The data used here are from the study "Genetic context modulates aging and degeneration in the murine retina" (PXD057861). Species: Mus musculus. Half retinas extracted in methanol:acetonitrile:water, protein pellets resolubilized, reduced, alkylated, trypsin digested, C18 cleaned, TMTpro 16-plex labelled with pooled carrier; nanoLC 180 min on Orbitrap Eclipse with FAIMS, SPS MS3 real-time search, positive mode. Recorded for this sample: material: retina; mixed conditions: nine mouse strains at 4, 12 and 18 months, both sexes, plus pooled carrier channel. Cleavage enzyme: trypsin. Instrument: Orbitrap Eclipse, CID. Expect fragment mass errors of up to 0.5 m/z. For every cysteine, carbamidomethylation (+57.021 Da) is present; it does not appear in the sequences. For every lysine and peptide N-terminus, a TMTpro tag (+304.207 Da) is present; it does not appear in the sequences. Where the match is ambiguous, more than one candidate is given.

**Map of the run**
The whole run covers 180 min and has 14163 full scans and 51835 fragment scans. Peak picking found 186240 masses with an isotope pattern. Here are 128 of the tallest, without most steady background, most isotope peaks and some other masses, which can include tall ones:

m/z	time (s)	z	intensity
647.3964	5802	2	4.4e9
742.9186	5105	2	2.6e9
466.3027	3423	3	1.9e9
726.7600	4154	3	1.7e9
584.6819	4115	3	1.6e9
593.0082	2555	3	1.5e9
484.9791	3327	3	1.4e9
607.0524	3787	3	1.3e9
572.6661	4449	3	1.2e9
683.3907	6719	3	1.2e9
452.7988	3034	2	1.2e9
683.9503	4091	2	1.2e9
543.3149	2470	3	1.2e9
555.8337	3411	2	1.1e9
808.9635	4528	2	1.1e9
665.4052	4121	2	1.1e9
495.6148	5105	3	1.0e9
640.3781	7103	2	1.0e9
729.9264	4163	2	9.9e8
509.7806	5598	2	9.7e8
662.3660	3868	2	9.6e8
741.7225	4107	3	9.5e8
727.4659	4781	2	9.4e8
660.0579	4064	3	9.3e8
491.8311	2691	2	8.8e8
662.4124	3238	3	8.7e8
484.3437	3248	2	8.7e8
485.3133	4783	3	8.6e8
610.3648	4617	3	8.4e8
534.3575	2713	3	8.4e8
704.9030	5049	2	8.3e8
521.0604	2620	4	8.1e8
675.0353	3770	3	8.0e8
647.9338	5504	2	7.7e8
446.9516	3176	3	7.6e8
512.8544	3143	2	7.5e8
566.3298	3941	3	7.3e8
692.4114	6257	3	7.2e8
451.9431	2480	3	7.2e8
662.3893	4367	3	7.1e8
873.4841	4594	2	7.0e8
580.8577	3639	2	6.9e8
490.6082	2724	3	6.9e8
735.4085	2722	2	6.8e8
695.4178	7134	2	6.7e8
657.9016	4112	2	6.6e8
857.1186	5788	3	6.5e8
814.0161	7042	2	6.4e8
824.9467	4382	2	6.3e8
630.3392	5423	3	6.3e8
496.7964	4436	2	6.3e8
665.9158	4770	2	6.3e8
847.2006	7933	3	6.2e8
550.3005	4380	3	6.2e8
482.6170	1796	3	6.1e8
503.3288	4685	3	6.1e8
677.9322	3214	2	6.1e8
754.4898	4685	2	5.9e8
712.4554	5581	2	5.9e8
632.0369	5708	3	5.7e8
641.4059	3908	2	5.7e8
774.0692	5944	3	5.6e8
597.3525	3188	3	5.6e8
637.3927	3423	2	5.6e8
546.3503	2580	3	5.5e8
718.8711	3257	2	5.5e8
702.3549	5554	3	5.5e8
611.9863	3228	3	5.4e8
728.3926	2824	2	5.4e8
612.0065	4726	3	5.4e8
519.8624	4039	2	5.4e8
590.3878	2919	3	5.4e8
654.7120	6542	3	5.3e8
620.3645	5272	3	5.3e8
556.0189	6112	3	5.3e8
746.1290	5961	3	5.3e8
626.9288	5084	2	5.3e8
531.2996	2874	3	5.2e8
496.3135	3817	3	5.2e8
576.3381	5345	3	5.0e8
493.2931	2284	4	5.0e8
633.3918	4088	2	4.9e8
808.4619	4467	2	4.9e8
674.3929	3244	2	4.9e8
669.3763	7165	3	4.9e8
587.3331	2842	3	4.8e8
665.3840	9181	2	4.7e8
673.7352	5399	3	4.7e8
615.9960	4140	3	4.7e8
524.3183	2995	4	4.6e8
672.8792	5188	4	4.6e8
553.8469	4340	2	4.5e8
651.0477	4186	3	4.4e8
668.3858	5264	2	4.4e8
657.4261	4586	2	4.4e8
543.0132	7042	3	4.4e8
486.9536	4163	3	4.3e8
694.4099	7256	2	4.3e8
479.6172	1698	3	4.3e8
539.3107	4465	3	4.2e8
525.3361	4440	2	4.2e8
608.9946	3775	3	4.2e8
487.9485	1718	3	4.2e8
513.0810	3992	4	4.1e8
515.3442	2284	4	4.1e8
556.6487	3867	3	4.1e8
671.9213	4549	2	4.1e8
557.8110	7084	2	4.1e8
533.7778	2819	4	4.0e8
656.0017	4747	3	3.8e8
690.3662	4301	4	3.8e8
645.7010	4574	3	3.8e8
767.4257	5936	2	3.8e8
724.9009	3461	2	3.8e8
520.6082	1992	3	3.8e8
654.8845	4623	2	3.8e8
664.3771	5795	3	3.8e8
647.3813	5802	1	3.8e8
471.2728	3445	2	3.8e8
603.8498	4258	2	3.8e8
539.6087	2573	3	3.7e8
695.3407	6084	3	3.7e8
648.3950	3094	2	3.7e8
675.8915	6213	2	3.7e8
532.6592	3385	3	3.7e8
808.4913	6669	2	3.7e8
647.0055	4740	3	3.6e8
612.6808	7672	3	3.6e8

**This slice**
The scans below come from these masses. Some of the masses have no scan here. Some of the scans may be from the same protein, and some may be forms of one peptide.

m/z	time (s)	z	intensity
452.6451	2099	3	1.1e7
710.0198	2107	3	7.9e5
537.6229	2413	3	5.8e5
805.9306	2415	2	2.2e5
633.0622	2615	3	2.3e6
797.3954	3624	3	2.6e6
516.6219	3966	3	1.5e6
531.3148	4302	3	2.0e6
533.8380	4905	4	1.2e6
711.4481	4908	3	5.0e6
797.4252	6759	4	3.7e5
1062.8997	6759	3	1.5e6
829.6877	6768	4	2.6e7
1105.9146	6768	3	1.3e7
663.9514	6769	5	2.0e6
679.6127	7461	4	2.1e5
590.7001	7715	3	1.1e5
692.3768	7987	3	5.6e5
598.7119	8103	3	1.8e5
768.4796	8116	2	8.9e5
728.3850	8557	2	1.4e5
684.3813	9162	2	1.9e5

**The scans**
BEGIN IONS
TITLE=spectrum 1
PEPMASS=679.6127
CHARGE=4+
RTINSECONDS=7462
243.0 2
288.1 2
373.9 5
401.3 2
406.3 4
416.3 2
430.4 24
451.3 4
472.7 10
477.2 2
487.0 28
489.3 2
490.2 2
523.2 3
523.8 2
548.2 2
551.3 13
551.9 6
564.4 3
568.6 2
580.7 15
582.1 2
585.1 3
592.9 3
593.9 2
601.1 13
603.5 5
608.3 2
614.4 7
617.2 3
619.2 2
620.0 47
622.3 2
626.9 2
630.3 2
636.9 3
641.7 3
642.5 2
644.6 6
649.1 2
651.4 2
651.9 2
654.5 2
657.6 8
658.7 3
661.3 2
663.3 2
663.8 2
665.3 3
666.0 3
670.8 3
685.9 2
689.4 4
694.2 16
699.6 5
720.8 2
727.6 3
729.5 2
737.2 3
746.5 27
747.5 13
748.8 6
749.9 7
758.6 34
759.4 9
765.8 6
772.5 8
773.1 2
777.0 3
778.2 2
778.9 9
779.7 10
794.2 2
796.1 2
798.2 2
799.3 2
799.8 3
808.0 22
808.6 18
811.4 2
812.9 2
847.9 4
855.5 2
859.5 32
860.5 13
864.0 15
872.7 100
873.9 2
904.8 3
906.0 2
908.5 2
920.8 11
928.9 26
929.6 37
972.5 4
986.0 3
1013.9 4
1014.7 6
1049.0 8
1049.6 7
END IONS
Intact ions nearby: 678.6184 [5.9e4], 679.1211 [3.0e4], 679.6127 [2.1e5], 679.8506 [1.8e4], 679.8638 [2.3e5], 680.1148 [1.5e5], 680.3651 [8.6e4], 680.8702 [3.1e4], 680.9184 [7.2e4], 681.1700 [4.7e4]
Peak labels:
m/z 908.5: y7
m/z 580.7: y9 2+
m/z 636.9: y10 2+
m/z 694.2: y11 2+
m/z 758.6: y12 2+
m/z 808.0: y13 2+
m/z 872.7: y14 2+
m/z 928.9: y15 2+
m/z 620.0: y15 3+
m/z 657.6: y16 3+
m/z 406.3: b1
m/z 689.4: b3
m/z 746.5: b4
m/z 859.5: b5
m/z 430.4: b5 2+
m/z 972.5: b6
m/z 487.0: b6 2+
m/z 551.3: b7 2+
m/z 601.1: b8 2+
m/z 778.9: b11 2+
m/z 1049.0: b15 2+
m/z 747.5: b4 13C
m/z 860.5: b5 13C
Call: TPWGIIEVENLNHCEFALLR
ID confidence: high
Next best: -
From: Neuronal-specific septin-3 (Septin3, Q9Z1S5)

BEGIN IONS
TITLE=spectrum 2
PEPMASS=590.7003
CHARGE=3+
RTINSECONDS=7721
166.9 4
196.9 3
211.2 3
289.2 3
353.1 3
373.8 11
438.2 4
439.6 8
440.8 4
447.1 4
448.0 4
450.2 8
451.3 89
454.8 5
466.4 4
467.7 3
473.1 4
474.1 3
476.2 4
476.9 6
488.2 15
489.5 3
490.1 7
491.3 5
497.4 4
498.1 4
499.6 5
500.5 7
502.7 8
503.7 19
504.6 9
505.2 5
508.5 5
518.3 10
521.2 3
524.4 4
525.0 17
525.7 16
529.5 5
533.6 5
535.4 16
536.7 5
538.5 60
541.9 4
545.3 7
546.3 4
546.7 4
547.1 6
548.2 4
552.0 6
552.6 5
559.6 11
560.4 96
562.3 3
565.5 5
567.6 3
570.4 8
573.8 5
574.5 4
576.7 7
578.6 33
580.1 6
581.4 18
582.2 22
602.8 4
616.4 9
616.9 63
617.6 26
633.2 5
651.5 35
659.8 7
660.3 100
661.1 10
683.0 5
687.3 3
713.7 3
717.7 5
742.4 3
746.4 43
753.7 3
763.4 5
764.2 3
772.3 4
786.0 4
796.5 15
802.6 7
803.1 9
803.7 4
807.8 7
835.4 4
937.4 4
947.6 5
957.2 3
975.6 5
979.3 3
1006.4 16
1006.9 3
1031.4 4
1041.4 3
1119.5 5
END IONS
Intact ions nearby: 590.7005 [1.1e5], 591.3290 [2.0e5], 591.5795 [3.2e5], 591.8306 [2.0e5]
Peak labels:
m/z 451.3: y1
m/z 538.5: y2
m/z 651.5: y3
m/z 488.2: y6 2+
m/z 796.5: b4
m/z 503.7: b6 2+
m/z 560.4: b7 2+
m/z 616.9: b8 2+
m/z 660.3: b9 2+
m/z 535.4: y7-H2O 2+
Call: AFCIPLLLSK
ID confidence: high
Next best: -
From: AA987161 protein (Zfp729b, Q80VN4)

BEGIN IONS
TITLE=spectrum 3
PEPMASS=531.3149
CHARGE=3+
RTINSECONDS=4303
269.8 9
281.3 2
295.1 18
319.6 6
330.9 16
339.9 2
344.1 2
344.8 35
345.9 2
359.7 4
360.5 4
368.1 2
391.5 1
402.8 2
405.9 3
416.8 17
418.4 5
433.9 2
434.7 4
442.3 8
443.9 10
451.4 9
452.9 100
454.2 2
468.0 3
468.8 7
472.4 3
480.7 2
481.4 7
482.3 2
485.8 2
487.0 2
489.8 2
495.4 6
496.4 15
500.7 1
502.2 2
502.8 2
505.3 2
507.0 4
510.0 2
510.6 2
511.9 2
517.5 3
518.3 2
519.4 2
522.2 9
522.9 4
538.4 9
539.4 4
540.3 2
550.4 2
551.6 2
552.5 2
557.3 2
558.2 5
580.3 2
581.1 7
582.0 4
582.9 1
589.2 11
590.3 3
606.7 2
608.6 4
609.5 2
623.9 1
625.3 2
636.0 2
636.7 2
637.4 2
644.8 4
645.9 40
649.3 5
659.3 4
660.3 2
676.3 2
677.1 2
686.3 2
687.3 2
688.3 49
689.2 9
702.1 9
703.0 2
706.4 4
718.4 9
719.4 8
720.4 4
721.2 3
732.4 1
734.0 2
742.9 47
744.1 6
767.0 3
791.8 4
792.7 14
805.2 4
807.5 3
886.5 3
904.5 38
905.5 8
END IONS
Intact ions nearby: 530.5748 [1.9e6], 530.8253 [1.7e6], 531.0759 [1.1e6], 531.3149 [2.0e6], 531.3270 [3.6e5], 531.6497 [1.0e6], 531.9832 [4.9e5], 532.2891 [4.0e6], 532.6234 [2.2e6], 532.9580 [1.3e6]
Peak labels:
m/z 550.4: y4
m/z 649.3: y5
m/z 706.4: y6
m/z 807.5: y7
m/z 904.5: y8
m/z 452.9: y8 2+
m/z 442.3: b1
m/z 589.2: b2
m/z 295.1: b2 2+
m/z 688.3: b3
m/z 344.8: b3 2+
m/z 522.2: b7 2+
m/z 443.9: b5 2+ or y8-H2O 2+
m/z 590.3: b2 13C
m/z 689.2: b3 13C
m/z 905.5: y8 13C
Call: HFVPTGVYIVR
ID confidence: high
Next best: -
From: Cap-specific mRNA (nucleoside-2'-O-)-methyltransferase 1 (Cmtr1, Q9DBC3)

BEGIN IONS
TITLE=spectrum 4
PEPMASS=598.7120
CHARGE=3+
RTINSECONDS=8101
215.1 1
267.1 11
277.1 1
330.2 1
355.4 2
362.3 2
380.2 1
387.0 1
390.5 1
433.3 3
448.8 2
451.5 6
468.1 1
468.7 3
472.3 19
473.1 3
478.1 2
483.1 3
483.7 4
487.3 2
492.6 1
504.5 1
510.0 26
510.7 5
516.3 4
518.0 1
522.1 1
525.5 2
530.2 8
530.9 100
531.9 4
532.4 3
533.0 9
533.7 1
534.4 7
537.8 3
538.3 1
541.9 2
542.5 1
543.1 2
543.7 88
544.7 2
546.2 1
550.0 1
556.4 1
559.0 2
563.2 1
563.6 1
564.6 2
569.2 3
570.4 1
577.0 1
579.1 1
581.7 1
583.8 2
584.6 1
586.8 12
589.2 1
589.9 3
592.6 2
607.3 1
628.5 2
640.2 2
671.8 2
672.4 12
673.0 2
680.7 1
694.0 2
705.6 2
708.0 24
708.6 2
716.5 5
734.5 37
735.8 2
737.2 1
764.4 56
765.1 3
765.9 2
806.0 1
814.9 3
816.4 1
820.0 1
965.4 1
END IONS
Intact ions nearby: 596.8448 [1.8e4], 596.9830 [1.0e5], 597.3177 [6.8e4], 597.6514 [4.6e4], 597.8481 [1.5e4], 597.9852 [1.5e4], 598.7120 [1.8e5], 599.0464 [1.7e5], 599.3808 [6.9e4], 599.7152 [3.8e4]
Peak labels: -
Call: unidentified

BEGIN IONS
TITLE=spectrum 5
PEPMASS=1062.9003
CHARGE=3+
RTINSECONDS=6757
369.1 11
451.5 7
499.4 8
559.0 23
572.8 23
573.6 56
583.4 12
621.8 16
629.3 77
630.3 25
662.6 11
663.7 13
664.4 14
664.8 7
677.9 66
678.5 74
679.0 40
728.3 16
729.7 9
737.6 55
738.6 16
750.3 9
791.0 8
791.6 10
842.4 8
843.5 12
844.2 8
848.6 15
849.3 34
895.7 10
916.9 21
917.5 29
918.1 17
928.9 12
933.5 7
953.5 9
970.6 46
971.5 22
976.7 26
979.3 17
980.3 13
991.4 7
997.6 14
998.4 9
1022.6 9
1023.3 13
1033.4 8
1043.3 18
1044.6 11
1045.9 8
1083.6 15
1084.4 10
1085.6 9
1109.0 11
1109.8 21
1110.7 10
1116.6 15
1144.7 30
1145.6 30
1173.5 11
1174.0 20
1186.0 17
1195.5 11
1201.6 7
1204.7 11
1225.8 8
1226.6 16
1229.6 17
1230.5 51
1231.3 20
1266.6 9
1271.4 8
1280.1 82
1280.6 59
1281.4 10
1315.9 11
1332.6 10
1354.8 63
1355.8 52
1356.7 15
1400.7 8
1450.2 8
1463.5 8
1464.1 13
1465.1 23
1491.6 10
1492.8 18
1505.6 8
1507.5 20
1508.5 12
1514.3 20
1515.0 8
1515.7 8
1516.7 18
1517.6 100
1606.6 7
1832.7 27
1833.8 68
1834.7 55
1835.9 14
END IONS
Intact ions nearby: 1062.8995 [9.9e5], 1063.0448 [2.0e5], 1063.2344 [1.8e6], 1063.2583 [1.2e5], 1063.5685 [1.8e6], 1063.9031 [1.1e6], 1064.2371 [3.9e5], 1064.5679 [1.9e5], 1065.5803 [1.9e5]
Peak labels:
m/z 629.3: y5
m/z 728.3: y6
m/z 842.4: y7
m/z 970.6: y8
m/z 1083.6: y9
m/z 1491.6: y12
m/z 1606.6: y13
m/z 1832.7: y15
m/z 916.9: y15 2+
m/z 1225.8: y20 2+
m/z 737.6: b1
m/z 997.6: b3
m/z 499.4: b3 2+
m/z 1144.7: b4
m/z 572.8: b4 2+
m/z 1354.8: b6
m/z 677.9: b6 2+
m/z 791.0: b8 2+
m/z 848.6: b9 2+
m/z 928.9: b10 2+
m/z 979.3: b11 2+
m/z 1109.0: b13 2+
m/z 1173.5: b14 2+
m/z 1280.1: b16 2+
m/z 953.5: y8-NH3
m/z 1230.5: y10 or b15 2+
m/z 630.3: y5 13C
m/z 738.6: b1 13C
m/z 971.5: y8 13C
m/z 998.4: b3 13C
m/z 1084.4: y9 13C
m/z 1355.8: b6 13C
Call: KPYFPIPEDCTFIQNVPLEDR
ID confidence: high
Next best: -
From: Heterogeneous nuclear ribonucleoprotein U (Hnrnpu, Q8VEK3)

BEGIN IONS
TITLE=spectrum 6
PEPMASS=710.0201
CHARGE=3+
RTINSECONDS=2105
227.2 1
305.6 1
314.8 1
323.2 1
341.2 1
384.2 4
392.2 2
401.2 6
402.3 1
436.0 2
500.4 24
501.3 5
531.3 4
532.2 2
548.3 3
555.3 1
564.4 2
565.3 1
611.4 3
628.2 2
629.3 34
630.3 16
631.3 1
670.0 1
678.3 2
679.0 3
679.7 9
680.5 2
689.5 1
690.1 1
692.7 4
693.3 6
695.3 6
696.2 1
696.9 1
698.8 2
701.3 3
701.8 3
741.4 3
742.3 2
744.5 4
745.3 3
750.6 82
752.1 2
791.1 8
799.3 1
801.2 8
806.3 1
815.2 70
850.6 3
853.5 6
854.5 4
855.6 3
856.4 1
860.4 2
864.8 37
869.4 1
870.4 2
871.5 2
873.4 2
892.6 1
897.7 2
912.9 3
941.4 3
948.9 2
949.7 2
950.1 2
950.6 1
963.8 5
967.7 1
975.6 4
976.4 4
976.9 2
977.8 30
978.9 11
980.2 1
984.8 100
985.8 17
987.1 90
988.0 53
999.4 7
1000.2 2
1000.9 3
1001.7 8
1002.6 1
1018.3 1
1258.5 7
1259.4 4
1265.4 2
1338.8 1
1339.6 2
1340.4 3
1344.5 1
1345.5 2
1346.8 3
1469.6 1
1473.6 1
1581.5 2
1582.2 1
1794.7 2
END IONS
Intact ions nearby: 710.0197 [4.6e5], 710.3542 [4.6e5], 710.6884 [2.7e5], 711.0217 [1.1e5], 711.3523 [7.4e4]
Peak labels:
m/z 401.2: y3
m/z 500.4: y4
m/z 629.3: y5
m/z 744.5: y6
m/z 873.4: y7
m/z 1258.5: y10
m/z 791.1: y13 2+
m/z 548.3: b2
m/z 870.4: b5
m/z 436.0: b5 2+
m/z 564.4: b7 2+
m/z 750.6: b10 2+
m/z 815.2: b11 2+
m/z 864.8: b12 2+
m/z 912.9: b13 2+
m/z 977.8: b14 2+
m/z 384.2: y3-NH3
m/z 611.4: y5-H2O
m/z 531.3: b2-NH3
m/z 853.5: b5-NH3
m/z 741.4: b10-H2O 2+
m/z 402.3: y3 13C
m/z 532.2: b2-NH3 13C
m/z 630.3: y5 13C
m/z 854.5: b5-NH3 13C
m/z 1259.4: y10 13C
Call: SRPPQPCQEDEVPER
ID confidence: high
Next best: -
From: Phospholipid phosphatase 2 (Plpp2, Q9DAX2)

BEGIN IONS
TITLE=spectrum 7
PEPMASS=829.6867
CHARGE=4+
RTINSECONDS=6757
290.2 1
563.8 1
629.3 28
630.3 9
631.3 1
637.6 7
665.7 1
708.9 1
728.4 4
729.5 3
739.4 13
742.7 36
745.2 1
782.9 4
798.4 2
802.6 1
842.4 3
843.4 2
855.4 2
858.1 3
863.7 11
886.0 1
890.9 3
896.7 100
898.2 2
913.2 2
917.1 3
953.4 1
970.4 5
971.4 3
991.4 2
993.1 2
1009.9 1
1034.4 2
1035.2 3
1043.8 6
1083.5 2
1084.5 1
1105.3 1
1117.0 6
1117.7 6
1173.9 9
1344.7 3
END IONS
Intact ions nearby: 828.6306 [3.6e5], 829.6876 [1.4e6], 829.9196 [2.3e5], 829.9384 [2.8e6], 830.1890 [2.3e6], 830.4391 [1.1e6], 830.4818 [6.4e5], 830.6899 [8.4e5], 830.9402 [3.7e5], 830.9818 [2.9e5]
Compared with scan 5, the neutral mass is about 129.04 Da heavier. Shared peaks include that scan's y5, y6, y7, y8, y9 and y15 2+. Shifted by that mass, divided by the ion's charge: scan 5's b4 2+ to 637.6 (b5 2+ here), b6 2+ to 742.7 (b7 2+ here), b10 2+ to 993.1 (b11 2+ here), b11 2+ to 1043.8 (b12 2+ here), b13 2+ to 1173.9 (b14 2+ here).
Peak labels:
m/z 290.2: y2
m/z 629.3: y5
m/z 728.4: y6
m/z 842.4: y7
m/z 970.4: y8
m/z 1083.5: y9
m/z 917.1: y15 2+
m/z 637.6: b5 2+
m/z 742.7: b7 2+
m/z 993.1: b11 2+
m/z 1043.8: b12 2+
m/z 1117.0: b13 2+
m/z 1173.9: b14 2+
m/z 1344.7: b17 2+
m/z 896.7: b17 3+
m/z 1034.4: b12-H2O 2+
m/z 630.3: y5 13C
m/z 843.4: y7 13C
m/z 971.4: y8 13C
m/z 1084.5: y9 13C
Call: EKPYFPIPEDCTFIQNVPLEDR
ID confidence: high
Next best: -
From: Heterogeneous nuclear ribonucleoprotein U (Hnrnpu, Q8VEK3)

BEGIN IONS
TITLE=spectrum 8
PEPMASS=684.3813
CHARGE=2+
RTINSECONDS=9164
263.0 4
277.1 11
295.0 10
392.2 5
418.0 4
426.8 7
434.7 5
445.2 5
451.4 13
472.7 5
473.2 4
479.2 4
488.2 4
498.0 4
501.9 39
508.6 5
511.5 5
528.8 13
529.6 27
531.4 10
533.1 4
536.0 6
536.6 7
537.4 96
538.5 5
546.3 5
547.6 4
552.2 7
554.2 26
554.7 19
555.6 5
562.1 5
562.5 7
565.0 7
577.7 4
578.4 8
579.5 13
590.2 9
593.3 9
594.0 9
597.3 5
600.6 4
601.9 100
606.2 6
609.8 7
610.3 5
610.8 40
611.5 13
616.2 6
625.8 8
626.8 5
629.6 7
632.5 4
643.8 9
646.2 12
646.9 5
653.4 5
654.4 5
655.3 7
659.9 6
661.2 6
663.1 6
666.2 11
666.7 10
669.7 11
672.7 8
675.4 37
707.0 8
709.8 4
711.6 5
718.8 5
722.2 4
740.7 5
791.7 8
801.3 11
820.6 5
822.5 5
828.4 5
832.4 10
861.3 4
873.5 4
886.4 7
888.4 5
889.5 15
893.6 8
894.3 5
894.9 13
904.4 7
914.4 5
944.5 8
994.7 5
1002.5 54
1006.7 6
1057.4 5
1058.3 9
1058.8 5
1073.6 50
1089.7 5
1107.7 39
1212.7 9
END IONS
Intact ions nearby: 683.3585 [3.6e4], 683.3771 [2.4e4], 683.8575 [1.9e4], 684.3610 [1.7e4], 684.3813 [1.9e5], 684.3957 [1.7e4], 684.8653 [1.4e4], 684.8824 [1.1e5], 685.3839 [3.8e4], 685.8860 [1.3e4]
Peak labels:
m/z 295.0: y2
m/z 479.2: y4
m/z 722.2: y6
m/z 531.4: b2
m/z 646.2: b3
m/z 832.4: b4
m/z 889.5: b5
m/z 1002.5: b6
m/z 1073.6: b7
m/z 277.1: y2-H2O
m/z 675.4: p-H2O 2+
Call: LIDWGLAEF
ID confidence: fairly high
Next best: -
From: Casein kinase II subunit alpha (Csnk2a1, Q60737) (or a close relative)

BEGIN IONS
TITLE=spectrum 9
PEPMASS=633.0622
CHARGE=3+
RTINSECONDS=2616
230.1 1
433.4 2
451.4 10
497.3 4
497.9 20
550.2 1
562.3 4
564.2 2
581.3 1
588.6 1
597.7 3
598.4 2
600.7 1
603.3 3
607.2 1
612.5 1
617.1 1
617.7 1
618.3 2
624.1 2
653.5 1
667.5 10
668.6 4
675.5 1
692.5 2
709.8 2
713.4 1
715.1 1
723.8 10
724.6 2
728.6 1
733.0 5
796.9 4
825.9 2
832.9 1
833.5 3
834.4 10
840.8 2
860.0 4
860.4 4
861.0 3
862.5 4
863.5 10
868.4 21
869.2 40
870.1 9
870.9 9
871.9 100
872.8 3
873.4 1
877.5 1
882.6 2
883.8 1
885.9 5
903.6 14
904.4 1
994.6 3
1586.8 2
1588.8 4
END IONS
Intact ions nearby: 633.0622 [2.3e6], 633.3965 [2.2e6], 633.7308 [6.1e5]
Peak labels:
m/z 451.4: y1
m/z 903.6: y5
m/z 733.0: y7 2+
m/z 562.3: b2
m/z 994.6: b3
m/z 497.9: b3 2+
m/z 603.3: b5 2+
m/z 667.5: b6 2+
m/z 723.8: b7 2+ or y7-H2O 2+
m/z 904.4: y5 13C
Call: QEKPNQIK
ID confidence: high
Next best: -
From: Fatty acid CoA ligase Acsl3 (Acsl3, Q9CZW4)

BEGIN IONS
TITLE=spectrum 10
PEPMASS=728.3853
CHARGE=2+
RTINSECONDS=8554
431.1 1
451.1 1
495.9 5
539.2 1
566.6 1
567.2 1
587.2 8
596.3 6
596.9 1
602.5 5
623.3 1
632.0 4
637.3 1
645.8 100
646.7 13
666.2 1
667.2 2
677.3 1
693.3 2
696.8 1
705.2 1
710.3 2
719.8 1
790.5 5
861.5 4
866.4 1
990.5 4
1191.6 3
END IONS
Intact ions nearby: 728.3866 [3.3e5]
Peak labels:
m/z 790.5: b3
m/z 861.5: b4
m/z 990.5: b5
m/z 1191.6: b7
Call: WWIAESNVF
ID confidence: fairly high
Next best: -
From: Isoleucine--tRNA ligase, mitochondrial (Iars2, Q8BIJ6)

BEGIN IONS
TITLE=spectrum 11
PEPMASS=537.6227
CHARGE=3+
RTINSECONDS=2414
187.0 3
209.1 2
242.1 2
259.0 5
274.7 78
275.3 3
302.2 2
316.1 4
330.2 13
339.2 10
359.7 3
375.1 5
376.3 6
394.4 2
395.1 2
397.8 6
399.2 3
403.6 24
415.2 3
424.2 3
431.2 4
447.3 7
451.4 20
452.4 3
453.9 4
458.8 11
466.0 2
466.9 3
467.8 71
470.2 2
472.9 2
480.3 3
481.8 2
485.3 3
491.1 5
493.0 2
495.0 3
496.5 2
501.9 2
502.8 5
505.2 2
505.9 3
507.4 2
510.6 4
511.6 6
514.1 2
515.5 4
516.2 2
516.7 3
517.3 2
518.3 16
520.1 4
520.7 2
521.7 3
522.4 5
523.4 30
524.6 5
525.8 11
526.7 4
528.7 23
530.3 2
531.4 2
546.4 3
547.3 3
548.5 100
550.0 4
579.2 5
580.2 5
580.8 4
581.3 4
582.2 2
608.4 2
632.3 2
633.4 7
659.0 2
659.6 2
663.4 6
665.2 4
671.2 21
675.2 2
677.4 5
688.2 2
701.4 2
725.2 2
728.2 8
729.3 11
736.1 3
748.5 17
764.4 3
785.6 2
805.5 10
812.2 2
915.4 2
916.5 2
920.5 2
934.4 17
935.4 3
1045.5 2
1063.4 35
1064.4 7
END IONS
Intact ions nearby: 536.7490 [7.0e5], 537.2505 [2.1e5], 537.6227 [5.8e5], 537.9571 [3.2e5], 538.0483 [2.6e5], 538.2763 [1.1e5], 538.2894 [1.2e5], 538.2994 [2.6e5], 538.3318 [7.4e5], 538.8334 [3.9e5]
Peak labels:
m/z 451.4: y1
m/z 548.5: y2
m/z 274.7: y2 2+
m/z 677.4: y3
m/z 339.2: y3 2+
m/z 376.3: b1
m/z 447.3: b2
m/z 518.3: b3
m/z 633.4: b4
m/z 748.5: b5
m/z 805.5: b6
m/z 934.4: b7
m/z 467.8: b7 2+
m/z 1063.4: b8
m/z 458.8: b7-H2O 2+
m/z 523.4: b8-H2O 2+
m/z 403.6: b6 2+ or y4 2+
m/z 452.4: y1 13C
m/z 935.4: b7 13C
m/z 1064.4: b8 13C
Call: AAADDGEEPK
ID confidence: high
Next best: -
From: DNA repair nuclease/redox regulator APEX1 (Apex1, P28352)

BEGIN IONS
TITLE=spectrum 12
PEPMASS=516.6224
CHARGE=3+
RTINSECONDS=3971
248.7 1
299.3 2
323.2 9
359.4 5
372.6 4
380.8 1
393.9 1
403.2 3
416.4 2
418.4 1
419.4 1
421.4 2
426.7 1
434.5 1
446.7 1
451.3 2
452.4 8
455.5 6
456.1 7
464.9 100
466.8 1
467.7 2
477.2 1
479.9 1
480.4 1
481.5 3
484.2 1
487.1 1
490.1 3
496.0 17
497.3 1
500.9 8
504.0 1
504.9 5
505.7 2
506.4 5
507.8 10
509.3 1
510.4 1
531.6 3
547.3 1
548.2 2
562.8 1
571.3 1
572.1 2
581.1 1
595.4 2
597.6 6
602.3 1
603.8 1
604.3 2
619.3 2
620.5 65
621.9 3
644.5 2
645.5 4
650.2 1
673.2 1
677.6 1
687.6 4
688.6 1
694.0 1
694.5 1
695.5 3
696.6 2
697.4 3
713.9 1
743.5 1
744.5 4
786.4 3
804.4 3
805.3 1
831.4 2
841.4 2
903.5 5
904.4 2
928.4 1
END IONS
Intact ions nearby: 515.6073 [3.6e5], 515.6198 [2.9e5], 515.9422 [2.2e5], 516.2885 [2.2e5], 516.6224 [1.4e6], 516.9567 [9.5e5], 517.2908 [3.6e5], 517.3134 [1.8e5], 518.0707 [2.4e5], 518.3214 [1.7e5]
Peak labels:
m/z 359.4: y3
m/z 597.6: y5
m/z 744.5: y6
m/z 464.9: y8 2+
m/z 620.5: b3
m/z 595.4: b8 2+
m/z 687.6: b10 2+
Call: SLDPSFTHALR
ID confidence: high
Next best: -
From: KH domain-containing, RNA-binding, signal transduction-associated protein 3 (Khdrbs3, Q9R226)

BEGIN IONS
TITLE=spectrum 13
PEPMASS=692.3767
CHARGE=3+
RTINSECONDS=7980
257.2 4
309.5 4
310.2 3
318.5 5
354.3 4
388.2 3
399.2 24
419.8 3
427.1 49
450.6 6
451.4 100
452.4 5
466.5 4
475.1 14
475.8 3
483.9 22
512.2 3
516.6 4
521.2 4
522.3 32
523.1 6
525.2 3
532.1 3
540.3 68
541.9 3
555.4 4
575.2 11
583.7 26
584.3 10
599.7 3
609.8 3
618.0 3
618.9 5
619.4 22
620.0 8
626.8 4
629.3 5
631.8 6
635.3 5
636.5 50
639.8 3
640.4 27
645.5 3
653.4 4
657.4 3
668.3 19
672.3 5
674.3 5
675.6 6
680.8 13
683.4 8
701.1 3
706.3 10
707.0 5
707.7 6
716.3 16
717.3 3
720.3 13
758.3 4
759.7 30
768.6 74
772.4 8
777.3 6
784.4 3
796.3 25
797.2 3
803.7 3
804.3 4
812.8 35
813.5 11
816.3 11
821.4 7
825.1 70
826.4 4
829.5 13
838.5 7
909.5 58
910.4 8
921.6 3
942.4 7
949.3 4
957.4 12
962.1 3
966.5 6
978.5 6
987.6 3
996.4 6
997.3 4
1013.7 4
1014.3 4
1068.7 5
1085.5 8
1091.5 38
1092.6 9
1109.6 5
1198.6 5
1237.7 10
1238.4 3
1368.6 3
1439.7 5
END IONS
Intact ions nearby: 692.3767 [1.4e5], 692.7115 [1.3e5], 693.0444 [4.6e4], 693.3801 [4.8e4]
Peak labels:
m/z 451.4: y1
m/z 522.3: y2
m/z 653.4: y3
m/z 838.5: y5
m/z 909.5: y6
m/z 966.5: y7
m/z 483.9: y7 2+
m/z 521.2: b2
m/z 978.5: b7
m/z 1109.6: b8
m/z 583.7: b9 2+
m/z 1237.7: b10
m/z 619.4: b10 2+
m/z 812.8: b14 2+
m/z 1091.5: b8-H2O
m/z 768.6: b13-H2O 2+
m/z 452.4: y1 13C
m/z 910.4: y6 13C
m/z 1092.6: b8-H2O 13C
Call: DTVTTGVMGAANMAK
ID confidence: fairly high
Next best: -
From: Perilipin-4 (Plin4, O88492)

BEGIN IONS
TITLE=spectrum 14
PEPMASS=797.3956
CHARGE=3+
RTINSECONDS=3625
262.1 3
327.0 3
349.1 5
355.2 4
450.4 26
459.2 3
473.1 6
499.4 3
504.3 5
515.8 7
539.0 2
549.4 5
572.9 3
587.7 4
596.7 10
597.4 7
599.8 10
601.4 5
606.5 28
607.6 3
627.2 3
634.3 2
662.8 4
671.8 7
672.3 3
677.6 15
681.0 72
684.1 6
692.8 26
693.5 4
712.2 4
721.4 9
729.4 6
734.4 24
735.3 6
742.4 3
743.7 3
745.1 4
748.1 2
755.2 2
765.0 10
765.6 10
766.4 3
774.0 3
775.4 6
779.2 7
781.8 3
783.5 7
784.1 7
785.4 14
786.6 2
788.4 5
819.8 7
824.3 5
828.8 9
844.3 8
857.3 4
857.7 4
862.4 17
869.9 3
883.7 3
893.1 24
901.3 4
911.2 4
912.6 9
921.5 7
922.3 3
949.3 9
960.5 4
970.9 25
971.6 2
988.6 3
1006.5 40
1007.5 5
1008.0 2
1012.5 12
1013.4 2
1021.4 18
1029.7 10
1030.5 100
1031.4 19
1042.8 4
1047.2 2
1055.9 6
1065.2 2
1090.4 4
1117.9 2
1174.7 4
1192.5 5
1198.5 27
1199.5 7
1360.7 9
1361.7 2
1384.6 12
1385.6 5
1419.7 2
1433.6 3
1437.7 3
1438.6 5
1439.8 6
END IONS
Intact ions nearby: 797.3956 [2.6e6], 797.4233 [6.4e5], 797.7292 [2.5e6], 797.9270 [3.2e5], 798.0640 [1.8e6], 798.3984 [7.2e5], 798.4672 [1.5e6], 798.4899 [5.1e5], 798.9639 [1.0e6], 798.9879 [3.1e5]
Peak labels:
m/z 262.1: y2
m/z 349.1: y3
m/z 450.4: y4
m/z 606.5: y6
m/z 677.6: y7
m/z 734.4: y8
m/z 862.4: y10
m/z 949.3: y11
m/z 1006.5: y12
m/z 1192.5: y13
m/z 596.7: y13 2+
m/z 1360.7: y15
m/z 681.0: y15 2+
m/z 774.0: y17 2+
m/z 601.4: b3
m/z 729.4: b4
m/z 1030.5: b7
m/z 1198.5: b9
m/z 599.8: b9 2+
m/z 1384.6: b10
m/z 692.8: b10 2+
m/z 721.4: b11 2+
m/z 828.8: b14 2+
m/z 893.1: b16 2+
m/z 970.9: b18 2+
m/z 1021.4: b19 2+
m/z 912.6: b17-H2O 2+
m/z 765.0: b12 2+ or y17-H2O 2+
m/z 1012.5: b7-H2O or b19-H2O 2+
m/z 607.6: y6 13C
m/z 735.3: y8 13C
m/z 1007.5: y12 13C
m/z 1031.4: b7 13C
m/z 1199.5: b9 13C
m/z 1361.7: y15 13C
m/z 1385.6: b10 13C
Call: PAQQDGEPAWGSGAGAGVTSSR
ID confidence: high
Next best: -
From: Reticulon-1 (Rtn1, Q8K0T0)

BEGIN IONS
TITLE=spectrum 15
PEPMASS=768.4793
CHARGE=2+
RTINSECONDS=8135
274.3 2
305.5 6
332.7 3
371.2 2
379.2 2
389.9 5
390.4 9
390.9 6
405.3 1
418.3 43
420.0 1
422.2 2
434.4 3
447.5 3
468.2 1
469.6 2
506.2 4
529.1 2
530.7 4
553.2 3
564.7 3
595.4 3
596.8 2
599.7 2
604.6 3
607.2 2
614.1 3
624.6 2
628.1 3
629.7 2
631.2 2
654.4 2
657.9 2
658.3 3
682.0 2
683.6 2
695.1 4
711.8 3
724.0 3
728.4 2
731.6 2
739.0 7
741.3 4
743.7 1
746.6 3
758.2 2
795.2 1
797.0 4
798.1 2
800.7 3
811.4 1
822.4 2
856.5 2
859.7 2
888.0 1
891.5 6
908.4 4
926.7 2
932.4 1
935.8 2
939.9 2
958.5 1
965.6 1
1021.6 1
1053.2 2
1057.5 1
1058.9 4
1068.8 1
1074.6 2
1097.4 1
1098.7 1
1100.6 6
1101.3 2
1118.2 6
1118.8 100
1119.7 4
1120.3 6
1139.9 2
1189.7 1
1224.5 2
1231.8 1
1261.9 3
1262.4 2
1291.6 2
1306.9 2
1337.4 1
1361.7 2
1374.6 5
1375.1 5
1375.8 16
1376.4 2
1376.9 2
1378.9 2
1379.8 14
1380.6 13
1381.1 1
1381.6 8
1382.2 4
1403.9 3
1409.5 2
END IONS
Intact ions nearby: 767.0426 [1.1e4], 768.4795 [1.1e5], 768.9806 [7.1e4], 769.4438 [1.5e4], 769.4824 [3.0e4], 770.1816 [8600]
Peak labels:
m/z 607.2: y5
m/z 908.4: y8
m/z 1118.8: y10
m/z 418.3: b1
m/z 741.3: b4
m/z 1100.6: y10-H2O
m/z 390.4: a1
m/z 1119.7: y10 13C
Call: IPILSTFLTAR
ID confidence: high
Next best: -
From: Neurochondrin (Ncdn, Q9Z0E0)

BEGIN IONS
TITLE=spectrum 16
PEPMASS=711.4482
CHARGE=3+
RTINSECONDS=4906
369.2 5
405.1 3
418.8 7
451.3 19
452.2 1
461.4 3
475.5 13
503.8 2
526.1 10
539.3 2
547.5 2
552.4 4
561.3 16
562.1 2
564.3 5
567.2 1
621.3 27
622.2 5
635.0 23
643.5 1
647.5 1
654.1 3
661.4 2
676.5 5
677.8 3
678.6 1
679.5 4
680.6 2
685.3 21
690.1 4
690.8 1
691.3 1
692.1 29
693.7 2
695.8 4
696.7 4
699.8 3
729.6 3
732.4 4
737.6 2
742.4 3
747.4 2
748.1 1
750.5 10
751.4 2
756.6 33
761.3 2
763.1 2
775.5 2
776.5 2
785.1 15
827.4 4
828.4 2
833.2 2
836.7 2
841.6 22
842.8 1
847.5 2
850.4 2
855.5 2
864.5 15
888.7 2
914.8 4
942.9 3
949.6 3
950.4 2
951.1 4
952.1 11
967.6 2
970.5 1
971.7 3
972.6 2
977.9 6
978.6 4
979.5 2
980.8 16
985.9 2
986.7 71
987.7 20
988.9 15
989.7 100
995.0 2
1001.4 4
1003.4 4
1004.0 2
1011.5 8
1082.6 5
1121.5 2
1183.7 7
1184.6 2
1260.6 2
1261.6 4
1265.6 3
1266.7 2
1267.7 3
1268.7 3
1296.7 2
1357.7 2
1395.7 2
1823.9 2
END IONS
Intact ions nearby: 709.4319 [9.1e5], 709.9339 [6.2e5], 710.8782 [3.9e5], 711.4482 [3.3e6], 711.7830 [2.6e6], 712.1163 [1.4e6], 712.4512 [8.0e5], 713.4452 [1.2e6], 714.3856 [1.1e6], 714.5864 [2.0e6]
Peak labels:
m/z 451.3: y1
m/z 564.3: y2
m/z 621.3: y3
m/z 750.5: y4
m/z 864.5: y5
m/z 1011.5: y6
m/z 1082.6: y7
m/z 1183.7: y8
m/z 1296.7: y9
m/z 1395.7: y10
m/z 737.6: b1
m/z 369.2: b1 2+
m/z 418.8: b2 2+
m/z 949.6: b3
m/z 475.5: b3 2+
m/z 526.1: b4 2+
m/z 561.3: b5 2+
m/z 635.0: b6 2+
m/z 692.1: b7 2+
m/z 756.6: b8 2+
m/z 785.1: b9 2+
m/z 841.6: b10 2+
m/z 732.4: y4-H2O
m/z 552.4: b5-H2O 2+
m/z 452.2: y1 13C
m/z 622.2: y3 13C
m/z 751.4: y4 13C
m/z 1184.6: y8 13C
Call: KVITAFNEGLK
ID confidence: high
Next best: -
From: Hemoglobin subunit beta-2 (Hbb-b2, P02089) (or a close relative)

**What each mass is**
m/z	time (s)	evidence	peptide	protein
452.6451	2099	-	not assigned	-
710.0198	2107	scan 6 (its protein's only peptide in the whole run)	SRPPQPCQEDEVPER	Plpp2 (rests on one peptide)
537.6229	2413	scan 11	AAADDGEEPK	Apex1
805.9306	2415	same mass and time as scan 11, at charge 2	AAADDGEEPK	Apex1
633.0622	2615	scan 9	QEKPNQIK	Acsl3
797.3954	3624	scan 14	PAQQDGEPAWGSGAGAGVTSSR	Rtn1
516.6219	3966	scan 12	SLDPSFTHALR	Khdrbs3
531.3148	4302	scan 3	HFVPTGVYIVR	Cmtr1
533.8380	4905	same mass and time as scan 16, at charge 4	KVITAFNEGLK	Hbb-b2 (or a close relative)
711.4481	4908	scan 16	KVITAFNEGLK	Hbb-b2 (or a close relative)
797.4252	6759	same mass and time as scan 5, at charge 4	KPYFPIPEDCTFIQNVPLEDR	Hnrnpu
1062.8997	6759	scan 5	KPYFPIPEDCTFIQNVPLEDR	Hnrnpu
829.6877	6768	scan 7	EKPYFPIPEDCTFIQNVPLEDR	Hnrnpu
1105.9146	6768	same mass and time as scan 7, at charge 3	EKPYFPIPEDCTFIQNVPLEDR	Hnrnpu
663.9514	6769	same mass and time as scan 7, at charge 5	EKPYFPIPEDCTFIQNVPLEDR	Hnrnpu
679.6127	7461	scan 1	TPWGIIEVENLNHCEFALLR	Septin3
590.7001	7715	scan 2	AFCIPLLLSK	Zfp729b
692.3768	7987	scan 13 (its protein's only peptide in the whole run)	DTVTTGVMGAANMAK	Plin4 (rests on one peptide)
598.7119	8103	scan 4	not assigned	-
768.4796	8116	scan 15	IPILSTFLTAR	Ncdn
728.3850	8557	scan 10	WWIAESNVF	Iars2
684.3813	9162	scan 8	LIDWGLAEF	Csnk2a1 (or a close relative)

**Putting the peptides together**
- Scans 5 and 7: 2 peptides of Heterogeneous nuclear ribonucleoprotein U (Hnrnpu, Q8VEK3). These scans cover residues 439-460 of its 800 residues.